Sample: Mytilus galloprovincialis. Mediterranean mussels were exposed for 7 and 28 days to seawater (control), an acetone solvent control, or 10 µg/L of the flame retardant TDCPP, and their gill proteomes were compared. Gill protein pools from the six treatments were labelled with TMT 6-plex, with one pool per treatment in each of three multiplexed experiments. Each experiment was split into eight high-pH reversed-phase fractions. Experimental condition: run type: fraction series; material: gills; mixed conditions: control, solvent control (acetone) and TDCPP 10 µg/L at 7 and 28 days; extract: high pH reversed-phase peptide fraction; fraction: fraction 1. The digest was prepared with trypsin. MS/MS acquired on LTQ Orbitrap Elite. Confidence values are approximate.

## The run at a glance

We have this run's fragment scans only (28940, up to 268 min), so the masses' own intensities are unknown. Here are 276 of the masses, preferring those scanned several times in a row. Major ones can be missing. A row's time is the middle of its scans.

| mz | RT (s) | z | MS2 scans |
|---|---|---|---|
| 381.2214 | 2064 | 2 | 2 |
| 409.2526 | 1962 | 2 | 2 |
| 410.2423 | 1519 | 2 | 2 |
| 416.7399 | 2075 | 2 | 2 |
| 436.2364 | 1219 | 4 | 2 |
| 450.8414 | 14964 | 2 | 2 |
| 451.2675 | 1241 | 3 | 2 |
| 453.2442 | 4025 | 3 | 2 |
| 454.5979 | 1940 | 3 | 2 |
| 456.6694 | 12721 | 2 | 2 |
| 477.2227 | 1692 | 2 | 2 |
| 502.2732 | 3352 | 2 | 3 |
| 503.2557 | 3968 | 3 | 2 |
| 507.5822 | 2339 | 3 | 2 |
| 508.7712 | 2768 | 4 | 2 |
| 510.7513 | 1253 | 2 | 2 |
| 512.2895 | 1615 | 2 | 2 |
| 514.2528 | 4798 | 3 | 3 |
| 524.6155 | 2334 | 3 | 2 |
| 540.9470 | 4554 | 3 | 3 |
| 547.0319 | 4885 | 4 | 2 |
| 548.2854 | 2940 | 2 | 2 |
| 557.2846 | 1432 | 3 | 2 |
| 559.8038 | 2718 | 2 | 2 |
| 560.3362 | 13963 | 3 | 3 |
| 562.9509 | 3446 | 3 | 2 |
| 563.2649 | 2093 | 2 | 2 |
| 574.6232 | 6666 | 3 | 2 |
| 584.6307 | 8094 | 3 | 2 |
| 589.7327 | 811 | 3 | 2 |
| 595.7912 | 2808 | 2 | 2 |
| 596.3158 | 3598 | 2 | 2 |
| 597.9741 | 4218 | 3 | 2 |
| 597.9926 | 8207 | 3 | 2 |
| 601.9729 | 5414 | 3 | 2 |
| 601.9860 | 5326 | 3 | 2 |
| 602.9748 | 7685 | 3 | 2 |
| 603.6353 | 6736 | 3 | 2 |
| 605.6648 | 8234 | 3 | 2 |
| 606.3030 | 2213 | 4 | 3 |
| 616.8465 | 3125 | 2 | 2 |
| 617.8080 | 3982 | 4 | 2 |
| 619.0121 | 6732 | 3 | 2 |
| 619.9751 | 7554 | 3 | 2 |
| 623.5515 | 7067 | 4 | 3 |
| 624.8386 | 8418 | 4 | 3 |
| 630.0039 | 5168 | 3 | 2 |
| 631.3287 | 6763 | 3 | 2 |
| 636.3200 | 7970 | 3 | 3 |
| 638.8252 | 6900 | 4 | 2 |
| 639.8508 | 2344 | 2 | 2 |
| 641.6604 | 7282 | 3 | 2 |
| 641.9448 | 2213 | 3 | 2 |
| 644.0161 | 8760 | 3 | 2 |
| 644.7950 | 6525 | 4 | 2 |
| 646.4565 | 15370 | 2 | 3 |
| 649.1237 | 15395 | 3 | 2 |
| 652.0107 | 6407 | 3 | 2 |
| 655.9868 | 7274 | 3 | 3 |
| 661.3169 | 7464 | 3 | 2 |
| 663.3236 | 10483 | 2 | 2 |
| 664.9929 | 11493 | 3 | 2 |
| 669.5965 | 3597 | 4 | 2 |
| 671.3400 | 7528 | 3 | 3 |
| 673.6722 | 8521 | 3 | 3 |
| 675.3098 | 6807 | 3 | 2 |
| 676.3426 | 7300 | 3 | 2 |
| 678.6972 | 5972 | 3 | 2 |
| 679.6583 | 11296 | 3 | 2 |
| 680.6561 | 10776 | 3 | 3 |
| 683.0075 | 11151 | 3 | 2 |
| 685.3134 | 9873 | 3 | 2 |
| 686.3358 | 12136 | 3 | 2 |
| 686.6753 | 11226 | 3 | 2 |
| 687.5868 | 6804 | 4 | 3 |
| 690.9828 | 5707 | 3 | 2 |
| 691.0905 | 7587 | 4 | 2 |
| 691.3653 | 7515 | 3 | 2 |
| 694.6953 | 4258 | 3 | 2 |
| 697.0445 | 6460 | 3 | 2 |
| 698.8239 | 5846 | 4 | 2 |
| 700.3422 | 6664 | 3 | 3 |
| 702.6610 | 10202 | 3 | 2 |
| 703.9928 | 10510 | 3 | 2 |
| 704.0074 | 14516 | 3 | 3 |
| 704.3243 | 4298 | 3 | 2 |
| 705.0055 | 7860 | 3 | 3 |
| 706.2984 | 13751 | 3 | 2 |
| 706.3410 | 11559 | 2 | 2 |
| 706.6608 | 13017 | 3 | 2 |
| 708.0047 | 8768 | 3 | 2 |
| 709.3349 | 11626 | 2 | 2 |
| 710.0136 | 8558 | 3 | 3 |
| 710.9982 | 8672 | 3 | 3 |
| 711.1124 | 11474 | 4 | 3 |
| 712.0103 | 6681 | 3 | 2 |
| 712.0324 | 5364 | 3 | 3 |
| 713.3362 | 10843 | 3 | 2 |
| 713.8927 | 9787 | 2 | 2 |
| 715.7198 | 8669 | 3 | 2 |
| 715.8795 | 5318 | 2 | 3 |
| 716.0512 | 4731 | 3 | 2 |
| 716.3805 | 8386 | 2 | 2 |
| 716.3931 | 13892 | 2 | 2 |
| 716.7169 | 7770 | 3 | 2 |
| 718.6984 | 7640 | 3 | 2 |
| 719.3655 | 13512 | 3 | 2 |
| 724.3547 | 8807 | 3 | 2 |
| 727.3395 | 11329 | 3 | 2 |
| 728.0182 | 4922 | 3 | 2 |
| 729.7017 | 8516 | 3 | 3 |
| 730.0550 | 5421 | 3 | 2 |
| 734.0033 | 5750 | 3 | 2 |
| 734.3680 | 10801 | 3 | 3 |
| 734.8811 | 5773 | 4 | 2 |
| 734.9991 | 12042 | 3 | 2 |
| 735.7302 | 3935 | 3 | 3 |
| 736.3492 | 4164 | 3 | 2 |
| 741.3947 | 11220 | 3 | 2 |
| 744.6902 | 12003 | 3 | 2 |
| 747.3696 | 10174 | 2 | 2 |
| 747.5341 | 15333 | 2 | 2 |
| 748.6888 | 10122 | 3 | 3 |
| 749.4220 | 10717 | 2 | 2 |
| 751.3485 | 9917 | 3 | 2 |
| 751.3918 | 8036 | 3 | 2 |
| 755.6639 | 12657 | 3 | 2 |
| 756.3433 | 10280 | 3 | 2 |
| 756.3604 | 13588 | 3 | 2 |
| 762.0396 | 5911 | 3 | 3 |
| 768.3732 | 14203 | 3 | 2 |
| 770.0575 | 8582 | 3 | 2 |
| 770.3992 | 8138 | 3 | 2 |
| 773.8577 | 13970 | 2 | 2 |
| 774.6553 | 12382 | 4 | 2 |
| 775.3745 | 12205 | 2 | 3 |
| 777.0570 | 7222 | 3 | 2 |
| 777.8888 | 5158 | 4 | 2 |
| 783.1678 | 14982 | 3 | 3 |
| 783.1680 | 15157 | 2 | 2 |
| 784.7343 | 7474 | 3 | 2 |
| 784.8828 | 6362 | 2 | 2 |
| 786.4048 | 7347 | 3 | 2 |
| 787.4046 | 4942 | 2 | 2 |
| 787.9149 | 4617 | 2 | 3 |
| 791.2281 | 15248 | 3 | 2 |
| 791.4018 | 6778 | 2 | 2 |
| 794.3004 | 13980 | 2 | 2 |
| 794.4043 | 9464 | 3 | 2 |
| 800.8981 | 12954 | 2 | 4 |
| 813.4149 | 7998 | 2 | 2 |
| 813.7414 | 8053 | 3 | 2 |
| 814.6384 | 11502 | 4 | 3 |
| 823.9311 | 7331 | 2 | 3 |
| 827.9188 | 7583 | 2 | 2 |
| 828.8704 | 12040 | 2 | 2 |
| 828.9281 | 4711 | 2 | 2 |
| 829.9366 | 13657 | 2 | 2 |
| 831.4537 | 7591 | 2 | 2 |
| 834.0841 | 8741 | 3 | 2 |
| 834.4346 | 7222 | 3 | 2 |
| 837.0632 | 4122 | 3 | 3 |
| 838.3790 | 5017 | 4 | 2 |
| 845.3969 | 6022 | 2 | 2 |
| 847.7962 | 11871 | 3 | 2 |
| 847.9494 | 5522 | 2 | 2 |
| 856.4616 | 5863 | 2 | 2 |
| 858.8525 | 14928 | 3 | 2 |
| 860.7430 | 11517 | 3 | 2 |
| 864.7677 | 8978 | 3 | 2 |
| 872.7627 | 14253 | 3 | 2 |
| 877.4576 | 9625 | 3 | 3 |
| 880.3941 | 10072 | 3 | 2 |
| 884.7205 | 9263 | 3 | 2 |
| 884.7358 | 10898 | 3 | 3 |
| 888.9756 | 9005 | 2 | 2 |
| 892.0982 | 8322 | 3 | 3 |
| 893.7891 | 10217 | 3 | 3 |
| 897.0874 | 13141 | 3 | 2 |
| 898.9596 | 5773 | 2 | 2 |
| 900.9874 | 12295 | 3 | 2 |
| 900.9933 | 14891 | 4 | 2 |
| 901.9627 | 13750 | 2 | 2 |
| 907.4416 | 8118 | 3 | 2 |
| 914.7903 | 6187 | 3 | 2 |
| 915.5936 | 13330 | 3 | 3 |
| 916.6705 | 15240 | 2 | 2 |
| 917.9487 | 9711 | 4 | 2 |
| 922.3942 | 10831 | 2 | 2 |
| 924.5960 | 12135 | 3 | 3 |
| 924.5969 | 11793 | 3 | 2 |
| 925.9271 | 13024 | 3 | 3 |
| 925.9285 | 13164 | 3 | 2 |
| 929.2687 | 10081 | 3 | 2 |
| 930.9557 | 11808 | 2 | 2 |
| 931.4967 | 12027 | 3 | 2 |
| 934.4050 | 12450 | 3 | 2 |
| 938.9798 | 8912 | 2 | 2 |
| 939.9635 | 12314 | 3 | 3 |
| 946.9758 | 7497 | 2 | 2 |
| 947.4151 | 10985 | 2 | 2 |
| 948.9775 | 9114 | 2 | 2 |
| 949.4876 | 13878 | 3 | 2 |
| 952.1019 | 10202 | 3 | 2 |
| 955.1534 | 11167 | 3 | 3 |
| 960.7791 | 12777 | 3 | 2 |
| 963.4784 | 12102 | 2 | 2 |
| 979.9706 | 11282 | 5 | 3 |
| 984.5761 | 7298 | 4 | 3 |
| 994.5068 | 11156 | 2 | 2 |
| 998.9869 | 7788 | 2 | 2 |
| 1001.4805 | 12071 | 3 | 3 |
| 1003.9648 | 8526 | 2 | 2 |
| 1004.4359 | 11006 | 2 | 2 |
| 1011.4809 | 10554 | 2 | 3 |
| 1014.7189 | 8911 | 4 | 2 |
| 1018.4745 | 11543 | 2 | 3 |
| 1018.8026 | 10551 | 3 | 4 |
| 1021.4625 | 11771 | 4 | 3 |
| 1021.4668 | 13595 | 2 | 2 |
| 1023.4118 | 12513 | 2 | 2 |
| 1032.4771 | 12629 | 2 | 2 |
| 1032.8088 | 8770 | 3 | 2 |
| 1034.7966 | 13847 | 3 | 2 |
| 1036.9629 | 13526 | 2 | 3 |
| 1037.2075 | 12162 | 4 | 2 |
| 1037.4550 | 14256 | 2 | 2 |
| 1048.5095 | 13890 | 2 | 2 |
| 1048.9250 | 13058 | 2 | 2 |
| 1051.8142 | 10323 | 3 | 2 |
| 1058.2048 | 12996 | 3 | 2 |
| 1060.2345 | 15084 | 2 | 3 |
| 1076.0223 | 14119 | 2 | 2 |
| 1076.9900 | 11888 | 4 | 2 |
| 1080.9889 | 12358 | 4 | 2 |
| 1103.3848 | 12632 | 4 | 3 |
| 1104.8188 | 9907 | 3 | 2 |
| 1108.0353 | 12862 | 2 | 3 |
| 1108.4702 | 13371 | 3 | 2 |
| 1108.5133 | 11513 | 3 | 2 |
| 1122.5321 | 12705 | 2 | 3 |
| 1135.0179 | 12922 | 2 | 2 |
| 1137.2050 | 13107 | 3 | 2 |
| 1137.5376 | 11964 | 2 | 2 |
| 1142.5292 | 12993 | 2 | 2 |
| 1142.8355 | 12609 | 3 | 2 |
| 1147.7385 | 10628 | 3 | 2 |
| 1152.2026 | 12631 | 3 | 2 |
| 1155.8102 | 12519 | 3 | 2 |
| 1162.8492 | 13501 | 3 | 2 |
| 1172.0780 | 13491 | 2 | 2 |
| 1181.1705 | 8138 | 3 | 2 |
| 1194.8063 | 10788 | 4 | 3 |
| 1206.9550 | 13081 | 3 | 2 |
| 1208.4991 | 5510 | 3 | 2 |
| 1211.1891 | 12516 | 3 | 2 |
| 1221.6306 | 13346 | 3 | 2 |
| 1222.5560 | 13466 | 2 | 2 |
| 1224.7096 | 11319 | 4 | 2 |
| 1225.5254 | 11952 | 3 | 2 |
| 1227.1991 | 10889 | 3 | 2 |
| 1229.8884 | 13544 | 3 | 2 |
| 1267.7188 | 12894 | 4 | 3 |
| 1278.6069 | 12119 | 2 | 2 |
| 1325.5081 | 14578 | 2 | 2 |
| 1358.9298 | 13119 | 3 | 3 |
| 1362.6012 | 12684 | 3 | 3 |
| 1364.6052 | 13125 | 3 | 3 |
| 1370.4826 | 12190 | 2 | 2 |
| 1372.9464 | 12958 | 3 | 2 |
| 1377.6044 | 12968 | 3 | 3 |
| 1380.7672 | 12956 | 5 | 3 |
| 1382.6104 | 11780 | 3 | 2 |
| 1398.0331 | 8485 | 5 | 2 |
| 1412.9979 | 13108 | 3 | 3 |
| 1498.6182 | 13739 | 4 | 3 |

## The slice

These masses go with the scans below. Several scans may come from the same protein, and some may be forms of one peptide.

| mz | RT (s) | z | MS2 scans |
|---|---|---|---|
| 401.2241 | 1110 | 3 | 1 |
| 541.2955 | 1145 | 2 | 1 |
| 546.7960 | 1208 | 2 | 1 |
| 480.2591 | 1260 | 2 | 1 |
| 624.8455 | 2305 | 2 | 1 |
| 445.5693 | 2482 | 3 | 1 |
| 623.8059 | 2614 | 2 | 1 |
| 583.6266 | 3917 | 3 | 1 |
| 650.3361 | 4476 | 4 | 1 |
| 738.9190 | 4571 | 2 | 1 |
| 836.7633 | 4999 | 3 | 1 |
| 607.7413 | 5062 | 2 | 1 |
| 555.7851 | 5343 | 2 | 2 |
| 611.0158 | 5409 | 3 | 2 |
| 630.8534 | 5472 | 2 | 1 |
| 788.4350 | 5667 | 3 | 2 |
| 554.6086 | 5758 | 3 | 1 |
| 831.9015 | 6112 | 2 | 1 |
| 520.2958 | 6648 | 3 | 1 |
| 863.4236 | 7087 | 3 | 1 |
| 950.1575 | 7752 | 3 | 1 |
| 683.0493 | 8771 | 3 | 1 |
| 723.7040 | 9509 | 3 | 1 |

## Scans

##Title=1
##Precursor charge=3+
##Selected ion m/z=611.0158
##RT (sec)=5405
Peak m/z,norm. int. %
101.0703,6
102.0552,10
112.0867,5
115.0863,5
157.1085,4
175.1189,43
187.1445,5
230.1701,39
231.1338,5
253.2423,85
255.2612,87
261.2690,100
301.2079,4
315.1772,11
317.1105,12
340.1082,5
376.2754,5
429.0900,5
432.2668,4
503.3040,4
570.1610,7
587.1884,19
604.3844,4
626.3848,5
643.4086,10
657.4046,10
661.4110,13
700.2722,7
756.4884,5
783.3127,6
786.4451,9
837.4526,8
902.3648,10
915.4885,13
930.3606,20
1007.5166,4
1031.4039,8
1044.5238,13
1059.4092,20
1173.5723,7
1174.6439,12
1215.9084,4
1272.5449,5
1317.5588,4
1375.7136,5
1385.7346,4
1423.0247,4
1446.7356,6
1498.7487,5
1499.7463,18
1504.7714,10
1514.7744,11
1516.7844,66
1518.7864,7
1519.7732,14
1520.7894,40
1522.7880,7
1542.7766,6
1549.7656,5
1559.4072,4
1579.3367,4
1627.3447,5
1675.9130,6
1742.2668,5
Rank 1: [+229.1629]-AK[+229.1629]EEEELQQLR
Confidence: very likely
From: Troponin T, fast skeletal muscle (MGAL_10B040486, A0A8B6H8S1)
Ions assigned: 101.0703 immonium Q | 102.0552 immonium E | 112.0867 immonium R-NH3 | 157.1085 y1-H2O | 175.1189 y1 | 230.1701 cleaved tag | 301.2079 b1 | 657.4046 y5 | 786.4451 y6 | 915.4885 y7 | 1044.5238 y8 | 1173.5723 y9 | 1174.6439 b6

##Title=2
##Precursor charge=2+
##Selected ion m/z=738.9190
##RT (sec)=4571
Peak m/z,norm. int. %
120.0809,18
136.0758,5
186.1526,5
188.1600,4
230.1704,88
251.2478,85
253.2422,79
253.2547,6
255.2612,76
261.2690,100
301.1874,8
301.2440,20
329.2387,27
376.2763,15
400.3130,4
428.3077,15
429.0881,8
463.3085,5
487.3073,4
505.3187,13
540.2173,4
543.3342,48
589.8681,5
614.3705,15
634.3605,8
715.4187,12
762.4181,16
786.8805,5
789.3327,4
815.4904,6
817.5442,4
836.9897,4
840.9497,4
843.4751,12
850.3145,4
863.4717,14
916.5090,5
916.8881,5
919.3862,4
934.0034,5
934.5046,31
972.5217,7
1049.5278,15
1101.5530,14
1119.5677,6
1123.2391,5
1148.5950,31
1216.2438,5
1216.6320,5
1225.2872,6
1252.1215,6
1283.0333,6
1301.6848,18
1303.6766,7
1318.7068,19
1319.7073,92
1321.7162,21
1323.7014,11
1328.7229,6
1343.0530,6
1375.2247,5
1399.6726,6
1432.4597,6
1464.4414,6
Rank 1: [+229.1629]-VVDATQEEK[+229.1629]
Confidence: near certain
From: Sperm flagellar protein 2 (MGAL_10B022787, A0A8B6BJV7)
Ions assigned: 230.1704 cleaved tag | 301.2440 a1 | 329.2387 b1 | 376.2763 y1 | 400.3130 a2 | 428.3077 b2 | 487.3073 y2-H2O | 505.3187 y2 | 543.3342 b3 | 614.3705 b4 | 634.3605 y3 | 715.4187 b5 | 762.4181 y4 | 843.4751 b6 | 863.4717 y5 | 934.5046 y6 | 972.5217 b7 | 1049.5278 y7 | 1101.5530 b8 | 1148.5950 y8

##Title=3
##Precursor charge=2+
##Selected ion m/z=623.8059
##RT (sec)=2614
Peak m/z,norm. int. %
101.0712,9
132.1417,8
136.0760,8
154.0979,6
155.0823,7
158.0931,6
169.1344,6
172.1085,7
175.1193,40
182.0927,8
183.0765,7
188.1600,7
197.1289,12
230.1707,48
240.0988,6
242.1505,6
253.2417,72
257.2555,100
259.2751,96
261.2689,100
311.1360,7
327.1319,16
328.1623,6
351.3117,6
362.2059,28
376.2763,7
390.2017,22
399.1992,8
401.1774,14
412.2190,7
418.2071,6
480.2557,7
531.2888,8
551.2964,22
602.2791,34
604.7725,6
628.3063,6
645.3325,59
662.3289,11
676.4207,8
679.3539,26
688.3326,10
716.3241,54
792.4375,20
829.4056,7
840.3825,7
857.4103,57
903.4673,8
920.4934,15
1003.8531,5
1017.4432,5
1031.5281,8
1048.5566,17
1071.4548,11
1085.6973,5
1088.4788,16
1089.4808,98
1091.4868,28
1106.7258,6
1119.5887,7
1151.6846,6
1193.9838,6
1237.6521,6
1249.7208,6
Rank 1: [+229.1629]-C[+57.0215]PDNINER
Confidence: near certain
From: Integrin beta (MGAL_10B063818, A0A8B6D8N2)
Ions assigned: 158.0931 y1-NH3 | 175.1193 y1 | 230.1707 cleaved tag | 327.1319 internal PDN | 362.2059 a1 | 390.2017 b1 | 401.1774 y3-NH3 | 418.2071 y3 | 531.2888 y4 | 602.2791 b3 | 628.3063 y5-NH3 | 645.3325 y5 | 688.3326 a4 | 716.3241 b4 | 829.4056 b5 | 840.3825 y7-NH3 | 857.4103 y7

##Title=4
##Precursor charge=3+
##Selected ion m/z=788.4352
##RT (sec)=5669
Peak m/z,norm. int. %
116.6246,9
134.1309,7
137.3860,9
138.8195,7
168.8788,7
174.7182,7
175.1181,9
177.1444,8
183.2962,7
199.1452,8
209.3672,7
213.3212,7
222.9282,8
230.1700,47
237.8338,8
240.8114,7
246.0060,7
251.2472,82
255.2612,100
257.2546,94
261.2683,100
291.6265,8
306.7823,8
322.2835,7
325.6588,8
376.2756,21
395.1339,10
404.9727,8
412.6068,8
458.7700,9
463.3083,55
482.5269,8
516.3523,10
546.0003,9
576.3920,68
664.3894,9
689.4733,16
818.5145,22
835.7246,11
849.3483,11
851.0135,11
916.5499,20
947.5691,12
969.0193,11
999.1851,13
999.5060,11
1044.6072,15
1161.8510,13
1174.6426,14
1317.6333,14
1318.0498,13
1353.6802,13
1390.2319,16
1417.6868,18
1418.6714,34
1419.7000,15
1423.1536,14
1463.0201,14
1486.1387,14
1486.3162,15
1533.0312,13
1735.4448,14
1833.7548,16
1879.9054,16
Rank 1: [+229.1629]-K[+229.1629]EAEQEENEEILSK[+229.1629]
Confidence: near certain
From: Steroid 21-hydroxylase (MGAL_10B042618, A0A8B6EI42)
Ions assigned: 230.1700 cleaved tag | 376.2756 y1 | 463.3083 y2 | 576.3920 y3 | 689.4733 y4 | 818.5145 y5 | 916.5499 b4 | 947.5691 y6 | 1044.6072 b5

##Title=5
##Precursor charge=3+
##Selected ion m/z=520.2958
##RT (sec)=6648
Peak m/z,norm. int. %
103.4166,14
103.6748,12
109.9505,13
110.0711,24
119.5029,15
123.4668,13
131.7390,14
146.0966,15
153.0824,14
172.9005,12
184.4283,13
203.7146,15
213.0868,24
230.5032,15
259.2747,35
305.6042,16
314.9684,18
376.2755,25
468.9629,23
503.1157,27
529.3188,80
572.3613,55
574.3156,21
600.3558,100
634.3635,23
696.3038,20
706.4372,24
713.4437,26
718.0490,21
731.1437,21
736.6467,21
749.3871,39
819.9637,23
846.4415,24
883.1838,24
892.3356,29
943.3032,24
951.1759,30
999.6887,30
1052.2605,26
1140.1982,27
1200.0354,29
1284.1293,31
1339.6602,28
Rank 1: [+229.1629]-GLEAIPDEEK[+229.1629]
Confidence: near certain
From: NADH dehydrogenase [ubiquinone] 1 alpha subcomplex subunit 1 (MGAL_10B052905, A0A8B6F900)
Ions assigned: 376.2755 y1 | 529.3188 b3 | 572.3613 a4 | 600.3558 b4 | 634.3635 y3 | 713.4437 b5 | 749.3871 y4 | 846.4415 y5

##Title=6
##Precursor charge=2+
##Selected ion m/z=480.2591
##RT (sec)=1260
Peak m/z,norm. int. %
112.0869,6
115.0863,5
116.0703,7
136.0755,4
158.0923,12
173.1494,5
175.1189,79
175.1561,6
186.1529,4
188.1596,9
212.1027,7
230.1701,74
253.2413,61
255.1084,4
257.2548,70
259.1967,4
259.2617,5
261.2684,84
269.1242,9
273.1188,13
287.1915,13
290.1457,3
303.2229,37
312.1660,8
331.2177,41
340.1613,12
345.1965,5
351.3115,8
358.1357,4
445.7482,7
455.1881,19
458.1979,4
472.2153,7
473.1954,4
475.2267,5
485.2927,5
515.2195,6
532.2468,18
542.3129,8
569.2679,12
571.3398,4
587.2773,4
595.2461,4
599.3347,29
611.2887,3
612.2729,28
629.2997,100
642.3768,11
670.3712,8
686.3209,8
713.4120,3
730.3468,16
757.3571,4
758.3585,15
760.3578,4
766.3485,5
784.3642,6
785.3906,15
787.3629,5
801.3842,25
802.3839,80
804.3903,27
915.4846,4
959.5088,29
Rank 1: [+229.1629]-TPGGGADR
Confidence: near certain
From: Small subunit ribosomal protein S10e (MGAL_10B009147, A0A8B6F519)
Ions assigned: 112.0869 immonium R-NH3 | 158.0923 y1-NH3 | 175.1189 y1 | 212.1027 internal PGG | 230.1701 cleaved tag | 269.1242 internal PGGG | 273.1188 y2-NH3 | 290.1457 y2 | 303.2229 a1 | 331.2177 b1 | 340.1613 internal PGGGA | 455.1881 internal PGGGAD | 458.1979 y5-NH3 | 475.2267 y5 | 485.2927 b3 | 515.2195 y6-NH3 | 532.2468 y6 | 542.3129 b4 | 571.3398 a5 | 599.3347 b5 | 611.2887 y7-H2O | 612.2729 y7-NH3 | 629.2997 y7 | 642.3768 a6 | 670.3712 b6 | 959.5088 parent

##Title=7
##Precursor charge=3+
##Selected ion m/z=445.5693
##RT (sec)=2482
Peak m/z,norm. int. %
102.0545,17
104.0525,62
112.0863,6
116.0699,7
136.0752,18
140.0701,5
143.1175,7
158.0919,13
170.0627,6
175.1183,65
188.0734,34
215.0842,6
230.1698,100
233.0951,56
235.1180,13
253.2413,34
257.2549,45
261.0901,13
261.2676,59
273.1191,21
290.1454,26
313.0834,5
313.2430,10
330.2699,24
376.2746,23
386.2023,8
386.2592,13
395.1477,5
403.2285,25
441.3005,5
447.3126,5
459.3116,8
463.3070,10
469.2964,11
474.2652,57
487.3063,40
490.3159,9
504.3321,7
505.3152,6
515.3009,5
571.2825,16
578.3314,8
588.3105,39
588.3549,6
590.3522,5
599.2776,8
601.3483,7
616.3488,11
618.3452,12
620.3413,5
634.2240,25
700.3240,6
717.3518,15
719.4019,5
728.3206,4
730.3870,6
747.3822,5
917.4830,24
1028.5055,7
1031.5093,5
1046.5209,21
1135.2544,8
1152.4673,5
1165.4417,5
Rank 1: MEK[+229.1629]ENALDR
Confidence: near certain
From: Tropomyosin (P91958)
Ions assigned: 102.0545 immonium E | 104.0525 immonium M | 112.0863 immonium R-NH3 | 158.0919 y1-NH3 | 175.1183 y1 | 230.1698 cleaved tag | 233.0951 a2 | 261.0901 b2 | 273.1191 y2-NH3 | 290.1454 y2 | 386.2023 y3-NH3 | 403.2285 y3 | 474.2652 y4 | 571.2825 y5-NH3 | 588.3105 y5 | 590.3522 a3 | 601.3483 internal K[+229.1629]EN | 616.3488 internal EK[+229.1629]E | 618.3452 b3 | 700.3240 y6-NH3 | 717.3518 y6 | 730.3870 internal EK[+229.1629]EN | 747.3822 b4

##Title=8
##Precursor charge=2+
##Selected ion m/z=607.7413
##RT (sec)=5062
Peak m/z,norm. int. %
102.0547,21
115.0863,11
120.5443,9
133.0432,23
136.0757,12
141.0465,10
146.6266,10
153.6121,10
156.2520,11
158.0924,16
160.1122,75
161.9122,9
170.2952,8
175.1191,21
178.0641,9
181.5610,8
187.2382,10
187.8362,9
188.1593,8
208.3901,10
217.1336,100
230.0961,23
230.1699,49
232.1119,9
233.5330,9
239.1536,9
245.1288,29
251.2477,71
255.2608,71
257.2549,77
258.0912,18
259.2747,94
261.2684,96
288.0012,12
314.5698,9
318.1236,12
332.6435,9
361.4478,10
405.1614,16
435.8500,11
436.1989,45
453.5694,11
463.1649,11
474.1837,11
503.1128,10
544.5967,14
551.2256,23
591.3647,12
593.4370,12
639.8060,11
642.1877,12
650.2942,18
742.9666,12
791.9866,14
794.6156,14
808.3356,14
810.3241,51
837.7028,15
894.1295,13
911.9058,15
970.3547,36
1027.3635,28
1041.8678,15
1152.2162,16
Rank 1: unknown

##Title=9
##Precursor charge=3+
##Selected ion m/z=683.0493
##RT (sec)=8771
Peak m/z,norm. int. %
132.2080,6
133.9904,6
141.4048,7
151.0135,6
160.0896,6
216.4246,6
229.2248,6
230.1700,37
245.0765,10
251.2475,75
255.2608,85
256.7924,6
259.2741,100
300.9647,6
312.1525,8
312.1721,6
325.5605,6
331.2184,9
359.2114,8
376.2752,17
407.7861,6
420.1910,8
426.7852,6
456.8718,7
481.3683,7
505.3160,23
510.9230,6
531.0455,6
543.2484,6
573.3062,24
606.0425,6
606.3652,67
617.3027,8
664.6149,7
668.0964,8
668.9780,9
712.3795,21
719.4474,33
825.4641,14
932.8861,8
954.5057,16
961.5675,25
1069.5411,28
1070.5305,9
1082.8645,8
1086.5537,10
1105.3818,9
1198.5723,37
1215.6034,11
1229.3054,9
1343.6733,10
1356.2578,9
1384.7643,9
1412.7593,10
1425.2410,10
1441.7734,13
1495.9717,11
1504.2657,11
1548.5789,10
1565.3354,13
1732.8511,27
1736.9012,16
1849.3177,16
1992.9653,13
Rank 1: [+229.1629]-EVDRLEDELLTEK[+229.1629]
Confidence: near certain
From: Tropomyosin (P91958)
Ions assigned: 230.1700 cleaved tag | 331.2184 a1 | 359.2114 b1 | 376.2752 y1 | 505.3160 y2 | 573.3062 b3 | 606.3652 y3 | 712.3795 b4-NH3 | 719.4474 y4 | 825.4641 b5-NH3 | 954.5057 b6-NH3 | 961.5675 y6 | 1069.5411 b7-NH3 | 1086.5537 b7 | 1198.5723 b8-NH3 | 1215.6034 b8 | 1441.7734 b10

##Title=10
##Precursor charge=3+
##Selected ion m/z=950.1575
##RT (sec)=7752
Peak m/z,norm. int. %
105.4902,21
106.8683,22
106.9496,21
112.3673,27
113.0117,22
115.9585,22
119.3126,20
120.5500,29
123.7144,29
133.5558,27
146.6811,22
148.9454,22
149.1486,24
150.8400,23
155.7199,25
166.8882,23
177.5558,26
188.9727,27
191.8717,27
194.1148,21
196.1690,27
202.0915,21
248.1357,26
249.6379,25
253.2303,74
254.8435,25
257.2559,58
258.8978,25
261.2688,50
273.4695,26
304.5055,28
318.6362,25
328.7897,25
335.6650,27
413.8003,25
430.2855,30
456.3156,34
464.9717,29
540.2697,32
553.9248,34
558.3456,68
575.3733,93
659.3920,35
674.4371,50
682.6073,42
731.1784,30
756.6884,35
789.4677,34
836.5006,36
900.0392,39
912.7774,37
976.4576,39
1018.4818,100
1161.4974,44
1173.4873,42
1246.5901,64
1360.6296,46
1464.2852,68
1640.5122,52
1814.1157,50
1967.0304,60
Rank 1: [+229.1629]-SIQTEN[+0.9840]DLDNTQTQLQDVQAK[+229.1629]
Confidence: very likely
From: Tropomyosin (P91958)
Ions assigned: 430.2855 b2 | 558.3456 b3 | 575.3733 y3 | 659.3920 b4 | 674.4371 y4 | 789.4677 y5 | 1018.4818 b7 | 1246.5901 b9 | 1360.6296 b10

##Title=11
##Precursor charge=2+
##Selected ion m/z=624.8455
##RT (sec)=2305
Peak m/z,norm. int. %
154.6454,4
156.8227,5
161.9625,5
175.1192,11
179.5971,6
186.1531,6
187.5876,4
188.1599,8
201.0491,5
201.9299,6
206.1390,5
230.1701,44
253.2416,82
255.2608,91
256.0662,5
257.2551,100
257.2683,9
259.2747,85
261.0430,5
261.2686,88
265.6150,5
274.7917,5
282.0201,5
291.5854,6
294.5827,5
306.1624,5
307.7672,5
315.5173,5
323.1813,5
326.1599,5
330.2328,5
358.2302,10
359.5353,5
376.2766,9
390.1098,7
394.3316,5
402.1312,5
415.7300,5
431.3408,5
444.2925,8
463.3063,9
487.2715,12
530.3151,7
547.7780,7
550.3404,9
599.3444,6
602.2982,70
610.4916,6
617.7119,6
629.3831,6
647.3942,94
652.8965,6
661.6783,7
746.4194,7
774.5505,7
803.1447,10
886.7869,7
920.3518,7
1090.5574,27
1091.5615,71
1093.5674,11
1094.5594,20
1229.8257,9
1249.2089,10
Rank 1: [+229.1629]-QEDPSSK[+229.1629]
Confidence: near certain
From: Caspase 7 (MGAL_10B031483, A0A8B6CH59)
Ions assigned: 230.1701 cleaved tag | 330.2328 a1 | 358.2302 b1 | 376.2766 y1 | 463.3063 y2 | 487.2715 b2 | 550.3404 y3 | 602.2982 b3 | 629.3831 y4-H2O | 647.3942 y4

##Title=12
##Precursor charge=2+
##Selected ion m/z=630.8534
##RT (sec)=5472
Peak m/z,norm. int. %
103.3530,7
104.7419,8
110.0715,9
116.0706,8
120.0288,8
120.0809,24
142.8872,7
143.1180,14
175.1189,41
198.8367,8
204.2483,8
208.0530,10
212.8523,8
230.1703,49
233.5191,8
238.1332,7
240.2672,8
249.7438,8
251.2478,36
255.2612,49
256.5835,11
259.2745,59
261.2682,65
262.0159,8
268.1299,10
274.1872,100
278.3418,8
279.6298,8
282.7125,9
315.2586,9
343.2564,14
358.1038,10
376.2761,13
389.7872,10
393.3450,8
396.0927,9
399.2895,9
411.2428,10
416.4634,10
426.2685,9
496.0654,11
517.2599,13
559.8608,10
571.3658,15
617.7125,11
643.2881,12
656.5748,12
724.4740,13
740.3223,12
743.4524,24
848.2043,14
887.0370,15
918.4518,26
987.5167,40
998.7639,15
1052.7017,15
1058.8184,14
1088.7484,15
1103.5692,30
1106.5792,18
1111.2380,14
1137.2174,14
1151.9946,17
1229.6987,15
Rank 1: [+229.1629]-IVETAEDVR
Confidence: toss-up
From: Uncharacterized protein (MGAL_10B090542, A0A8B6F442), if the peptide is right
Ions assigned: 175.1189 y1 | 230.1703 cleaved tag | 274.1872 y2 | 315.2586 a1 | 343.2564 b1 | 571.3658 b3 | 743.4524 b5 | 918.4518 y8 | 987.5167 b7

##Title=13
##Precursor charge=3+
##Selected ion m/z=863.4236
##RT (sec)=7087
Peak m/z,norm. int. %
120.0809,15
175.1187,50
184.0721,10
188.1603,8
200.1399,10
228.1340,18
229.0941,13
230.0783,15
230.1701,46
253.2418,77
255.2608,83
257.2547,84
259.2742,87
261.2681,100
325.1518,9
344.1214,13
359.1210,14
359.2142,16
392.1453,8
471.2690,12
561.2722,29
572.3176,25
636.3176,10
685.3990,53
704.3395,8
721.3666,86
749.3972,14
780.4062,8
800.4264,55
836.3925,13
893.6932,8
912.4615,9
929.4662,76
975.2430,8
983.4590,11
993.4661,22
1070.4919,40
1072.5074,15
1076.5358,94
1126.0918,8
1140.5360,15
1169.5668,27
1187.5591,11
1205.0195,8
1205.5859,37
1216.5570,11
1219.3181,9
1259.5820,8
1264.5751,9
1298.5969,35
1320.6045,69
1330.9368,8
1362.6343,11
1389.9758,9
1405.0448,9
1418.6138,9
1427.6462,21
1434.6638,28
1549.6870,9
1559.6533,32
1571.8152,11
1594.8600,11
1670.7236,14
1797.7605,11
Rank 1: [+229.1629]-ESDK[+229.1629]NEEEVSFDQMSSIR
Confidence: near certain
From: LIM zinc-binding domain-containing protein (MGAL_10B005440, A0A8B6GV25)
Ions assigned: 120.0809 immonium F | 175.1187 y1 | 230.1701 cleaved tag | 359.2142 b1 | 561.2722 b3 | 704.3395 y6-NH3 | 721.3666 y6 | 836.3925 y7 | 983.4590 y8 | 1070.4919 y9 | 1169.5668 y10 | 1298.5969 y11 | 1427.6462 y12 | 1670.7236 y14

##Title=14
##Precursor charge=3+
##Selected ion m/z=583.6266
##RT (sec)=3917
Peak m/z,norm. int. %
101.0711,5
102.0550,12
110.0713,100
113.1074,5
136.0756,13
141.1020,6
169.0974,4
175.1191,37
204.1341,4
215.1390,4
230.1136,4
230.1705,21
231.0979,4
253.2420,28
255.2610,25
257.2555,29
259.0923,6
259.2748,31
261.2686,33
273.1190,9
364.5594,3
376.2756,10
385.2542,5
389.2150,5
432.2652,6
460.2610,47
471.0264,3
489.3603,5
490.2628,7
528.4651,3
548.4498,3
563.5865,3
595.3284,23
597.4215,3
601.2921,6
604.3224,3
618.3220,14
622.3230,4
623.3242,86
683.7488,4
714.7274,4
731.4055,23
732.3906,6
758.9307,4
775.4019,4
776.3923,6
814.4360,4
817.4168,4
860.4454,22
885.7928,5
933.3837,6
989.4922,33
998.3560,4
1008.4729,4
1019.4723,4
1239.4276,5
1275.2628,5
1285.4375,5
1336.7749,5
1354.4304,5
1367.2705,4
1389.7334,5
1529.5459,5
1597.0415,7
Rank 1: [+229.1629]-TEYHEEIQTVDR
Confidence: near certain
From: Uncharacterized protein (MGAL_10B018132, A0A8B6GAU2)
Ions assigned: 101.0711 immonium Q | 102.0550 immonium E | 110.0713 immonium H | 136.0756 immonium Y | 175.1191 y1 | 230.1136 internal QT | 230.1705 cleaved tag | 231.0979 internal EE-CO | 259.0923 internal EE | 273.1190 y2-NH3 | 389.2150 y3 | 432.2652 a2 | 460.2610 b2 | 490.2628 y4 | 595.3284 a3 | 601.2921 y5-NH3 | 618.3220 y5 | 623.3242 b3 | 731.4055 y6 | 860.4454 y7 | 989.4922 y8

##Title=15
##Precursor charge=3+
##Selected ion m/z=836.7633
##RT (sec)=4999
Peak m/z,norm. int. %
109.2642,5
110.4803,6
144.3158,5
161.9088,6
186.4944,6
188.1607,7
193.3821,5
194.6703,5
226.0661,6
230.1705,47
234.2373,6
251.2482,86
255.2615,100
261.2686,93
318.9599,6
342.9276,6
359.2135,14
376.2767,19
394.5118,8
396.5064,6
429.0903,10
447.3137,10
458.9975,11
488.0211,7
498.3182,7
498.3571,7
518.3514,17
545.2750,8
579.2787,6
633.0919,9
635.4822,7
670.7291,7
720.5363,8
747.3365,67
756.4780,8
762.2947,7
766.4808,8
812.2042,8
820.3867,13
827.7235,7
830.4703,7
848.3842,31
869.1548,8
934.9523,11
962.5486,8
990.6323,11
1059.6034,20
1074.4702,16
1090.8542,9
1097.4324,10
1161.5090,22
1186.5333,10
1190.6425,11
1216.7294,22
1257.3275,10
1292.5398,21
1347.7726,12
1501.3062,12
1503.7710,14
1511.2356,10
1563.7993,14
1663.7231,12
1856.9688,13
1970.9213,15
Rank 1: [+229.1629]-EGESDTPESMPEK[+229.1629]DAAK[+229.1629]
Confidence: near certain
From: LIM zinc-binding domain-containing protein (MGAL_10B005440, A0A8B6GV25)
Ions assigned: 230.1705 cleaved tag | 359.2135 b1 | 376.2767 y1 | 447.3137 y2 | 518.3514 y3 | 545.2750 b3 | 747.3365 b5 | 820.3867 a6 | 848.3842 b6 | 990.6323 y5 | 1074.4702 b8 | 1161.5090 b9 | 1216.7294 y7 | 1292.5398 b10 | 1347.7726 y8

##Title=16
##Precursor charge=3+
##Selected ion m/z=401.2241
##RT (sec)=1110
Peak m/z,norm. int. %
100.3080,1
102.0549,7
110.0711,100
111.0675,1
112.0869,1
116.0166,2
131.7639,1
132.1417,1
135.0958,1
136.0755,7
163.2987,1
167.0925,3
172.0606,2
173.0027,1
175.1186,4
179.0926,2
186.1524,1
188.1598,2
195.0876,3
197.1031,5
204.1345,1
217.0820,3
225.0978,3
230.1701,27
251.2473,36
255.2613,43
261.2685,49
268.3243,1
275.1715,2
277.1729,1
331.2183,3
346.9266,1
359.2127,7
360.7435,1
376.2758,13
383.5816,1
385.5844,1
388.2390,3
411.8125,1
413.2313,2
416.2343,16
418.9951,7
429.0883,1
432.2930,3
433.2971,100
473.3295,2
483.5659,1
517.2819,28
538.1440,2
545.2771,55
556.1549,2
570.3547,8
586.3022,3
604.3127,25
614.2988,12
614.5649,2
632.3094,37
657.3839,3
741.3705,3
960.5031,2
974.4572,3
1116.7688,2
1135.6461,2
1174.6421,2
Rank 1: [+229.1629]-EGESHGK[+229.1629]
Confidence: near certain
From: Protocadherin Fat 4 (MGAL_10B034326, A0A8B6E396)
Ions assigned: 102.0549 immonium E | 110.0711 immonium H | 167.0925 internal HG-CO | 195.0876 internal HG | 197.1031 internal SH-CO | 217.0820 internal ES | 225.0978 internal SH | 230.1701 cleaved tag | 331.2183 a1 | 359.2127 b1 | 376.2758 y1 | 388.2390 a2 | 416.2343 b2 | 433.2971 y2 | 517.2819 a3 | 545.2771 b3 | 570.3547 y3 | 604.3127 a4 | 614.2988 b4-H2O | 632.3094 b4 | 657.3839 y4

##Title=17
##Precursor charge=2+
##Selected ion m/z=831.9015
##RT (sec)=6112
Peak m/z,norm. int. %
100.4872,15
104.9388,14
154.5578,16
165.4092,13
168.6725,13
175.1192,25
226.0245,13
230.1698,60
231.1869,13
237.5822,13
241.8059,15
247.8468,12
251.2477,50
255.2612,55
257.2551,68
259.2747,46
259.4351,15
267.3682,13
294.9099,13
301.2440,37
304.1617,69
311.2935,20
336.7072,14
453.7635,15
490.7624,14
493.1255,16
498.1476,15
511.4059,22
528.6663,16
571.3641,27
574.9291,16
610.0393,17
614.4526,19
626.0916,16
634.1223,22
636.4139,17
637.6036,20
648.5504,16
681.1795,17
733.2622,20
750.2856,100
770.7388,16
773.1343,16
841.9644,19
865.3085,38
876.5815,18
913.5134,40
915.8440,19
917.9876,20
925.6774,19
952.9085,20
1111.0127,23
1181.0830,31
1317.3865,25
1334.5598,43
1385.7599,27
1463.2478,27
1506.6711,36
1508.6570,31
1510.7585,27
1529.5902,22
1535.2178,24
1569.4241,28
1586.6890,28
Rank 1: [+229.1629]-VLENLN[+0.9840]C[+57.0215]GNDER
Confidence: near certain
From: Tropomyosin (P91958)
Ions assigned: 175.1192 y1 | 230.1698 cleaved tag | 301.2440 a1 | 304.1617 y2 | 571.3641 b3 | 733.2622 y6-NH3 | 750.2856 y6 | 865.3085 y7 | 913.5134 b6 | 1334.5598 y11

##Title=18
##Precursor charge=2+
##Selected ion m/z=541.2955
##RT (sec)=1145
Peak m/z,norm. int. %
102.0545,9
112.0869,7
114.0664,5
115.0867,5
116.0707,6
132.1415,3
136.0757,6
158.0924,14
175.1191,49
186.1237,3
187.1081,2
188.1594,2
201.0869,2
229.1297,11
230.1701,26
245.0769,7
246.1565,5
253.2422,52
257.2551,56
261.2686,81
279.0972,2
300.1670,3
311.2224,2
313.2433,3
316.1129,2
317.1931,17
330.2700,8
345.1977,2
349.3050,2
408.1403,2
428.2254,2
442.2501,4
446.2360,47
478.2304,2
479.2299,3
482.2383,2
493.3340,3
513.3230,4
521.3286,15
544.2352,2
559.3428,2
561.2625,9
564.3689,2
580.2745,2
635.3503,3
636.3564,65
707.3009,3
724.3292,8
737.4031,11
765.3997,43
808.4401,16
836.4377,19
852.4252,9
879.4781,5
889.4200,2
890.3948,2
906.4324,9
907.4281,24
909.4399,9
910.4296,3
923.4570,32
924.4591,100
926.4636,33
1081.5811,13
Rank 1: K[+229.1629]YDEAAR
Confidence: likely
Next best: [+229.1629]-KYDEAAR, long shot
From: a variant or close relative of Tropomyosin (P91958)
Ions assigned, taking the likeliest candidate: 102.0545 immonium E | 112.0869 immonium R-NH3 | 136.0757 immonium Y | 158.0924 y1-NH3 | 175.1191 y1 | 229.1297 y2-NH3 | 230.1701 cleaved tag | 246.1565 y2 | 300.1670 y3-NH3 | 316.1129 internal DEA | 317.1931 y3 | 330.2700 a1 | 408.1403 internal YDE | 428.2254 y4-H2O | 446.2360 y4 | 493.3340 a2 | 521.3286 b2 | 544.2352 y5-NH3 | 561.2625 y5 | 636.3564 b3 | 707.3009 y6-NH3 | 724.3292 y6 | 737.4031 a4 | 765.3997 b4 | 808.4401 a5 | 836.4377 b5 | 1081.5811 parent

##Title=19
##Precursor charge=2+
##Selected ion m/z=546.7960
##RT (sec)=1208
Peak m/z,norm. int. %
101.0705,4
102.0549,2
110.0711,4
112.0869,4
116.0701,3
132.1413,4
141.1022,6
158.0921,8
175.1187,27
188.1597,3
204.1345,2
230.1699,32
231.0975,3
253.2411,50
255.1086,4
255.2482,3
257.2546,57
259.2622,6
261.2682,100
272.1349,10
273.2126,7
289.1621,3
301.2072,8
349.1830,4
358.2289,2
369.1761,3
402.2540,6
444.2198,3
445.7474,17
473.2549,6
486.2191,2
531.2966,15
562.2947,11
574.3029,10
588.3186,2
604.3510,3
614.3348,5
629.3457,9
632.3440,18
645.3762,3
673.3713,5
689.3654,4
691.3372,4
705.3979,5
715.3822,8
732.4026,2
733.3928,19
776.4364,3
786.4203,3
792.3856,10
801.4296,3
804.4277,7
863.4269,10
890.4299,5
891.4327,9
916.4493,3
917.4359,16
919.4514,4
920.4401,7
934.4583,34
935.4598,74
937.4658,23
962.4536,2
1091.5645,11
Rank 1: [+229.1629]-ATQ[+0.9840]TTANR
Confidence: near certain
From: Integrin beta (MGAL_10B063818, A0A8B6D8N2)
Ions assigned: 112.0869 immonium R-NH3 | 158.0921 y1-NH3 | 175.1187 y1 | 230.1699 cleaved tag | 272.1349 y2-NH3 | 273.2126 a1 | 289.1621 y2 | 301.2072 b1 | 402.2540 b2 | 444.2198 y4-NH3 | 531.2966 b3 | 562.2947 y5 | 604.3510 a4 | 614.3348 b4-H2O | 632.3440 b4 | 691.3372 y6 | 705.3979 a5 | 715.3822 b5-H2O | 733.3928 b5 | 776.4364 a6 | 786.4203 b6-H2O | 792.3856 y7 | 804.4277 b6

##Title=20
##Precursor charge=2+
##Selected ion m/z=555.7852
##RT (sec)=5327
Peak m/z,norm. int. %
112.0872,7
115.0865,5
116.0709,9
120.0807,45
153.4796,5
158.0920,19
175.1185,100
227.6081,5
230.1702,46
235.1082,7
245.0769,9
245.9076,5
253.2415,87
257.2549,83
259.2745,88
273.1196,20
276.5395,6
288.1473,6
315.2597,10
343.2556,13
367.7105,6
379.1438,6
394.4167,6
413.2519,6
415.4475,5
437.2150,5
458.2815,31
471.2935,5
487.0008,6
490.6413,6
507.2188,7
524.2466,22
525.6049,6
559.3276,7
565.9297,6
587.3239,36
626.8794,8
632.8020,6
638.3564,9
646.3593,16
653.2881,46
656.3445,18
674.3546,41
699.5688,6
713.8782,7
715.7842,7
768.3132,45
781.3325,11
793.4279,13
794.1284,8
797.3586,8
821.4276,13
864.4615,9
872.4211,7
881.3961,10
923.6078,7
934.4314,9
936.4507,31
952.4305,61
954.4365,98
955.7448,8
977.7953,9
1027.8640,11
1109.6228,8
Rank 1: [+229.1629]-IDESFDR
Confidence: near certain
From: Troponin T, fast skeletal muscle (MGAL_10B040486, A0A8B6H8S1)
Ions assigned: 112.0872 immonium R-NH3 | 120.0807 immonium F | 158.0920 y1-NH3 | 175.1185 y1 | 230.1702 cleaved tag | 235.1082 internal SF | 245.0769 internal DE | 273.1196 y2-NH3 | 315.2597 a1 | 343.2556 b1 | 437.2150 y3 | 458.2815 b2 | 507.2188 y4-NH3 | 524.2466 y4 | 559.3276 a3 | 587.3239 b3 | 646.3593 a4 | 653.2881 y5 | 656.3445 b4-H2O | 674.3546 b4 | 768.3132 y6 | 793.4279 a5 | 821.4276 b5 | 936.4507 b6

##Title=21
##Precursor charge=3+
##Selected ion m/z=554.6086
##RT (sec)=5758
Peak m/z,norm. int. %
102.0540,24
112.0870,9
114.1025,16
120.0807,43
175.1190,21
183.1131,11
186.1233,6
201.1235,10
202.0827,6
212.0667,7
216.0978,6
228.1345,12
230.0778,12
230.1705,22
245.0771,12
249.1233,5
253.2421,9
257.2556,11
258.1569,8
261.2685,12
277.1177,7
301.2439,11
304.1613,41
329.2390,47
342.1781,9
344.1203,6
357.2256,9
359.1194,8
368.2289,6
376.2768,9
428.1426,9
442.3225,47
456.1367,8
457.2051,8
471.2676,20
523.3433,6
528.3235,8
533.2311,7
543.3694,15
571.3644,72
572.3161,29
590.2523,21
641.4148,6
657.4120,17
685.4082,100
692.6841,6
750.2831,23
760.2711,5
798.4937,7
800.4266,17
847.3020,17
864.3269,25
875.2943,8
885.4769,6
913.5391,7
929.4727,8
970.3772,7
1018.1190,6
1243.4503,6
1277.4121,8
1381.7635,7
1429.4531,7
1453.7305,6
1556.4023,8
Against scan 17, this peptide measures about 0.98 Da lighter. Recurring here: that scan's b3, y1, y2 and y6. Moved by the same mass: that scan's y7 to 864.3269.
Rank 1: [+229.1629]-VLENLNC[+57.0215]GNDER
Confidence: near certain
From: Tropomyosin (P91958)
Ions assigned: 102.0540 immonium E | 112.0870 immonium R-NH3 | 175.1190 y1 | 202.0827 internal ND-CO | 228.1345 internal NL | 230.0778 internal ND | 230.1705 cleaved tag | 245.0771 internal DE | 301.2439 a1 | 304.1613 y2 | 329.2390 b1 | 342.1781 internal NLN | 359.1194 internal NDE | 442.3225 b2 | 533.2311 y4 | 543.3694 a3 | 571.3644 b3 | 590.2523 y5 | 657.4120 a4 | 685.4082 b4 | 750.2831 y6 | 798.4937 b5 | 847.3020 y7-NH3 | 864.3269 y7

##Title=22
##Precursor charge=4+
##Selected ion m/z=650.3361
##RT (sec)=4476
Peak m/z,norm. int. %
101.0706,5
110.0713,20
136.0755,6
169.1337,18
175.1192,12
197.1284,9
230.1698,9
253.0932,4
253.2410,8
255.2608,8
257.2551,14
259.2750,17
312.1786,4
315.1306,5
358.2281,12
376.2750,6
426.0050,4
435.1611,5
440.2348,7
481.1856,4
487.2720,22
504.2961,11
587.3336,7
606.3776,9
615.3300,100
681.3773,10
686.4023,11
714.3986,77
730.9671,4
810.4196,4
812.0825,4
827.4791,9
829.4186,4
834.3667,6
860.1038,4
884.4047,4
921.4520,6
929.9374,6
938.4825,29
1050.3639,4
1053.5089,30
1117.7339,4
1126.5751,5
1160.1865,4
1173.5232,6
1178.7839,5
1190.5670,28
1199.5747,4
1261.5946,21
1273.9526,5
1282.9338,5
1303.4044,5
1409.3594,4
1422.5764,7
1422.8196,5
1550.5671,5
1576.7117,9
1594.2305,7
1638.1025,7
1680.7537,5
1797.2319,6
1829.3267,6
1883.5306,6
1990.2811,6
Rank 1: [+229.1629]-QEQVIPVADQAHDQEQIQHR
Confidence: near certain
From: Sperm flagellar protein 2 (MGAL_10B022787, A0A8B6BJV7)
Ions assigned: 101.0706 immonium Q | 110.0713 immonium H | 169.1337 internal PV-CO | 175.1192 y1 | 197.1284 internal PV | 230.1698 cleaved tag | 253.0932 internal HD | 312.1786 y2 | 315.1306 internal ADQ | 358.2281 b1 | 440.2348 y3 | 487.2720 b2 | 587.3336 a3 | 615.3300 b3 | 681.3773 y5 | 686.4023 a4 | 714.3986 b4 | 810.4196 y6 | 827.4791 b5 | 921.4520 y7-NH3 | 938.4825 y7 | 1053.5089 y8 | 1173.5232 y9-NH3 | 1190.5670 y9 | 1261.5946 y10

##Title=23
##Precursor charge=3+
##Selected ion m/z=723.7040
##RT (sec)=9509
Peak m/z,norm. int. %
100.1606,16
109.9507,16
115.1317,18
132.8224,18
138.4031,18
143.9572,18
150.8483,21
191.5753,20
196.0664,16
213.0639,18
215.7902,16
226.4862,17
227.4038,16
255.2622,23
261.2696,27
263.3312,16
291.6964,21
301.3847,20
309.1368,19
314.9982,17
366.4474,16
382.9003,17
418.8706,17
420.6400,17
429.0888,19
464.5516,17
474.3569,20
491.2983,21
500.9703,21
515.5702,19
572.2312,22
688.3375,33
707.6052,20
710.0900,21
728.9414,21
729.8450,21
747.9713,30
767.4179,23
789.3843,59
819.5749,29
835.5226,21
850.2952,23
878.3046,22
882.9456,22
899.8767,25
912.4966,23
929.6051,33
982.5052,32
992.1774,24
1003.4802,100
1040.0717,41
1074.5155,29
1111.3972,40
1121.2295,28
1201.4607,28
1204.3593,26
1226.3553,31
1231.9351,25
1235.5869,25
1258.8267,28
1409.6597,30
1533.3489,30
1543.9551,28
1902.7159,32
Rank 1: [+229.1629]-EAEETVDAISQFEDK[+229.1629]
Confidence: near certain
From: Sperm flagellar protein 2 (MGAL_10B022787, A0A8B6BJV7)
Ions assigned: 491.2983 y2 | 688.3375 b4 | 767.4179 y4 | 789.3843 b5 | 982.5052 y6 | 1003.4802 b7 | 1074.5155 b8

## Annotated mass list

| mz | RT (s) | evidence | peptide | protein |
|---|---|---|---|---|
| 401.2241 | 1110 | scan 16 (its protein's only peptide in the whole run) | [+229.1629]-EGESHGK[+229.1629] | Protocadherin Fat 4 (A0A8B6E396) (rests on one peptide) |
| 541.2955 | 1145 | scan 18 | K[+229.1629]YDEAAR (site uncertain) | a variant or close relative of Tropomyosin (P91958) |
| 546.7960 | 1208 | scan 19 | [+229.1629]-ATQ[+0.9840]TTANR | Integrin beta (A0A8B6D8N2) |
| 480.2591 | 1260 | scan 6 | [+229.1629]-TPGGGADR | Small subunit ribosomal protein S10e (A0A8B6F519) |
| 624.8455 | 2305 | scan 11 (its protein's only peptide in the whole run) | [+229.1629]-QEDPSSK[+229.1629] | Caspase 7 (A0A8B6CH59) (rests on one peptide) |
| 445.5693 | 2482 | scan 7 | MEK[+229.1629]ENALDR | Tropomyosin (P91958) |
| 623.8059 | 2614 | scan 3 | [+229.1629]-C[+57.0215]PDNINER | Integrin beta (A0A8B6D8N2) |
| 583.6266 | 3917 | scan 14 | [+229.1629]-TEYHEEIQTVDR | Uncharacterized protein (A0A8B6GAU2) |
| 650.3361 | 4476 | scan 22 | [+229.1629]-QEQVIPVADQAHDQEQIQHR | Sperm flagellar protein 2 (A0A8B6BJV7) |
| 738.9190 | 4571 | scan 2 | [+229.1629]-VVDATQEEK[+229.1629] | Sperm flagellar protein 2 (A0A8B6BJV7) |
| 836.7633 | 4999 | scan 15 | [+229.1629]-EGESDTPESMPEK[+229.1629]DAAK[+229.1629] | LIM zinc-binding domain-containing protein (A0A8B6GV25) |
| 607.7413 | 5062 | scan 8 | unknown | - |
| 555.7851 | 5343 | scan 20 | [+229.1629]-IDESFDR | Troponin T, fast skeletal muscle (A0A8B6H8S1) |
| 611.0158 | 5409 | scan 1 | [+229.1629]-AK[+229.1629]EEEELQQLR | Troponin T, fast skeletal muscle (A0A8B6H8S1) |
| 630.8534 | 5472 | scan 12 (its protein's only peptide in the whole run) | [+229.1629]-IVETAEDVR (uncertain) | Uncharacterized protein (A0A8B6F442), if the peptide is right (rests on one peptide) |
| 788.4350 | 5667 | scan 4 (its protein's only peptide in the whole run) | [+229.1629]-K[+229.1629]EAEQEENEEILSK[+229.1629] | Steroid 21-hydroxylase (A0A8B6EI42) (rests on one peptide) |
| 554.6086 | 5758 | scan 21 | [+229.1629]-VLENLNC[+57.0215]GNDER | Tropomyosin (P91958) |
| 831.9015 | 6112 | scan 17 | [+229.1629]-VLENLN[+0.9840]C[+57.0215]GNDER | Tropomyosin (P91958) |
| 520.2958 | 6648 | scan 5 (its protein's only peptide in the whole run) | [+229.1629]-GLEAIPDEEK[+229.1629] | NADH dehydrogenase [ubiquinone] 1 alpha subcomplex subunit 1 (A0A8B6F900) (rests on one peptide) |
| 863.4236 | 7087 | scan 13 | [+229.1629]-ESDK[+229.1629]NEEEVSFDQMSSIR | LIM zinc-binding domain-containing protein (A0A8B6GV25) |
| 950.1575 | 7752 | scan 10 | [+229.1629]-SIQTEN[+0.9840]DLDNTQTQLQDVQAK[+229.1629] | Tropomyosin (P91958) |
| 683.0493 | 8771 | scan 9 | [+229.1629]-EVDRLEDELLTEK[+229.1629] | Tropomyosin (P91958) |
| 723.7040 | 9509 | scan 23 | [+229.1629]-EAEETVDAISQFEDK[+229.1629] | Sperm flagellar protein 2 (A0A8B6BJV7) |

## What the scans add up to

- Scans 1 and 20: 2 peptides of Troponin T, fast skeletal muscle (MGAL_10B040486, A0A8B6H8S1). These scans cover residues 58-68 and 249-255 of its 323 residues.
- Scans 2, 22 and 23: 3 peptides of Sperm flagellar protein 2 (MGAL_10B022787, A0A8B6BJV7). These scans cover residues 234-248, 823-842 and 865-873 of its 1887 residues.
- Scans 3 and 19: 2 peptides of Integrin beta (MGAL_10B063818, A0A8B6D8N2). These scans cover residues 415-422 and 619-626 of its 993 residues.
- Scans 7, 9, 10, 17, 18 and 21: 5 peptides of Tropomyosin (P91958) or of its close relatives.
- Scans 13 and 15: 2 peptides of LIM zinc-binding domain-containing protein (MGAL_10B005440, A0A8B6GV25). These scans cover residues 27-44 and 546-562 of its 700 residues.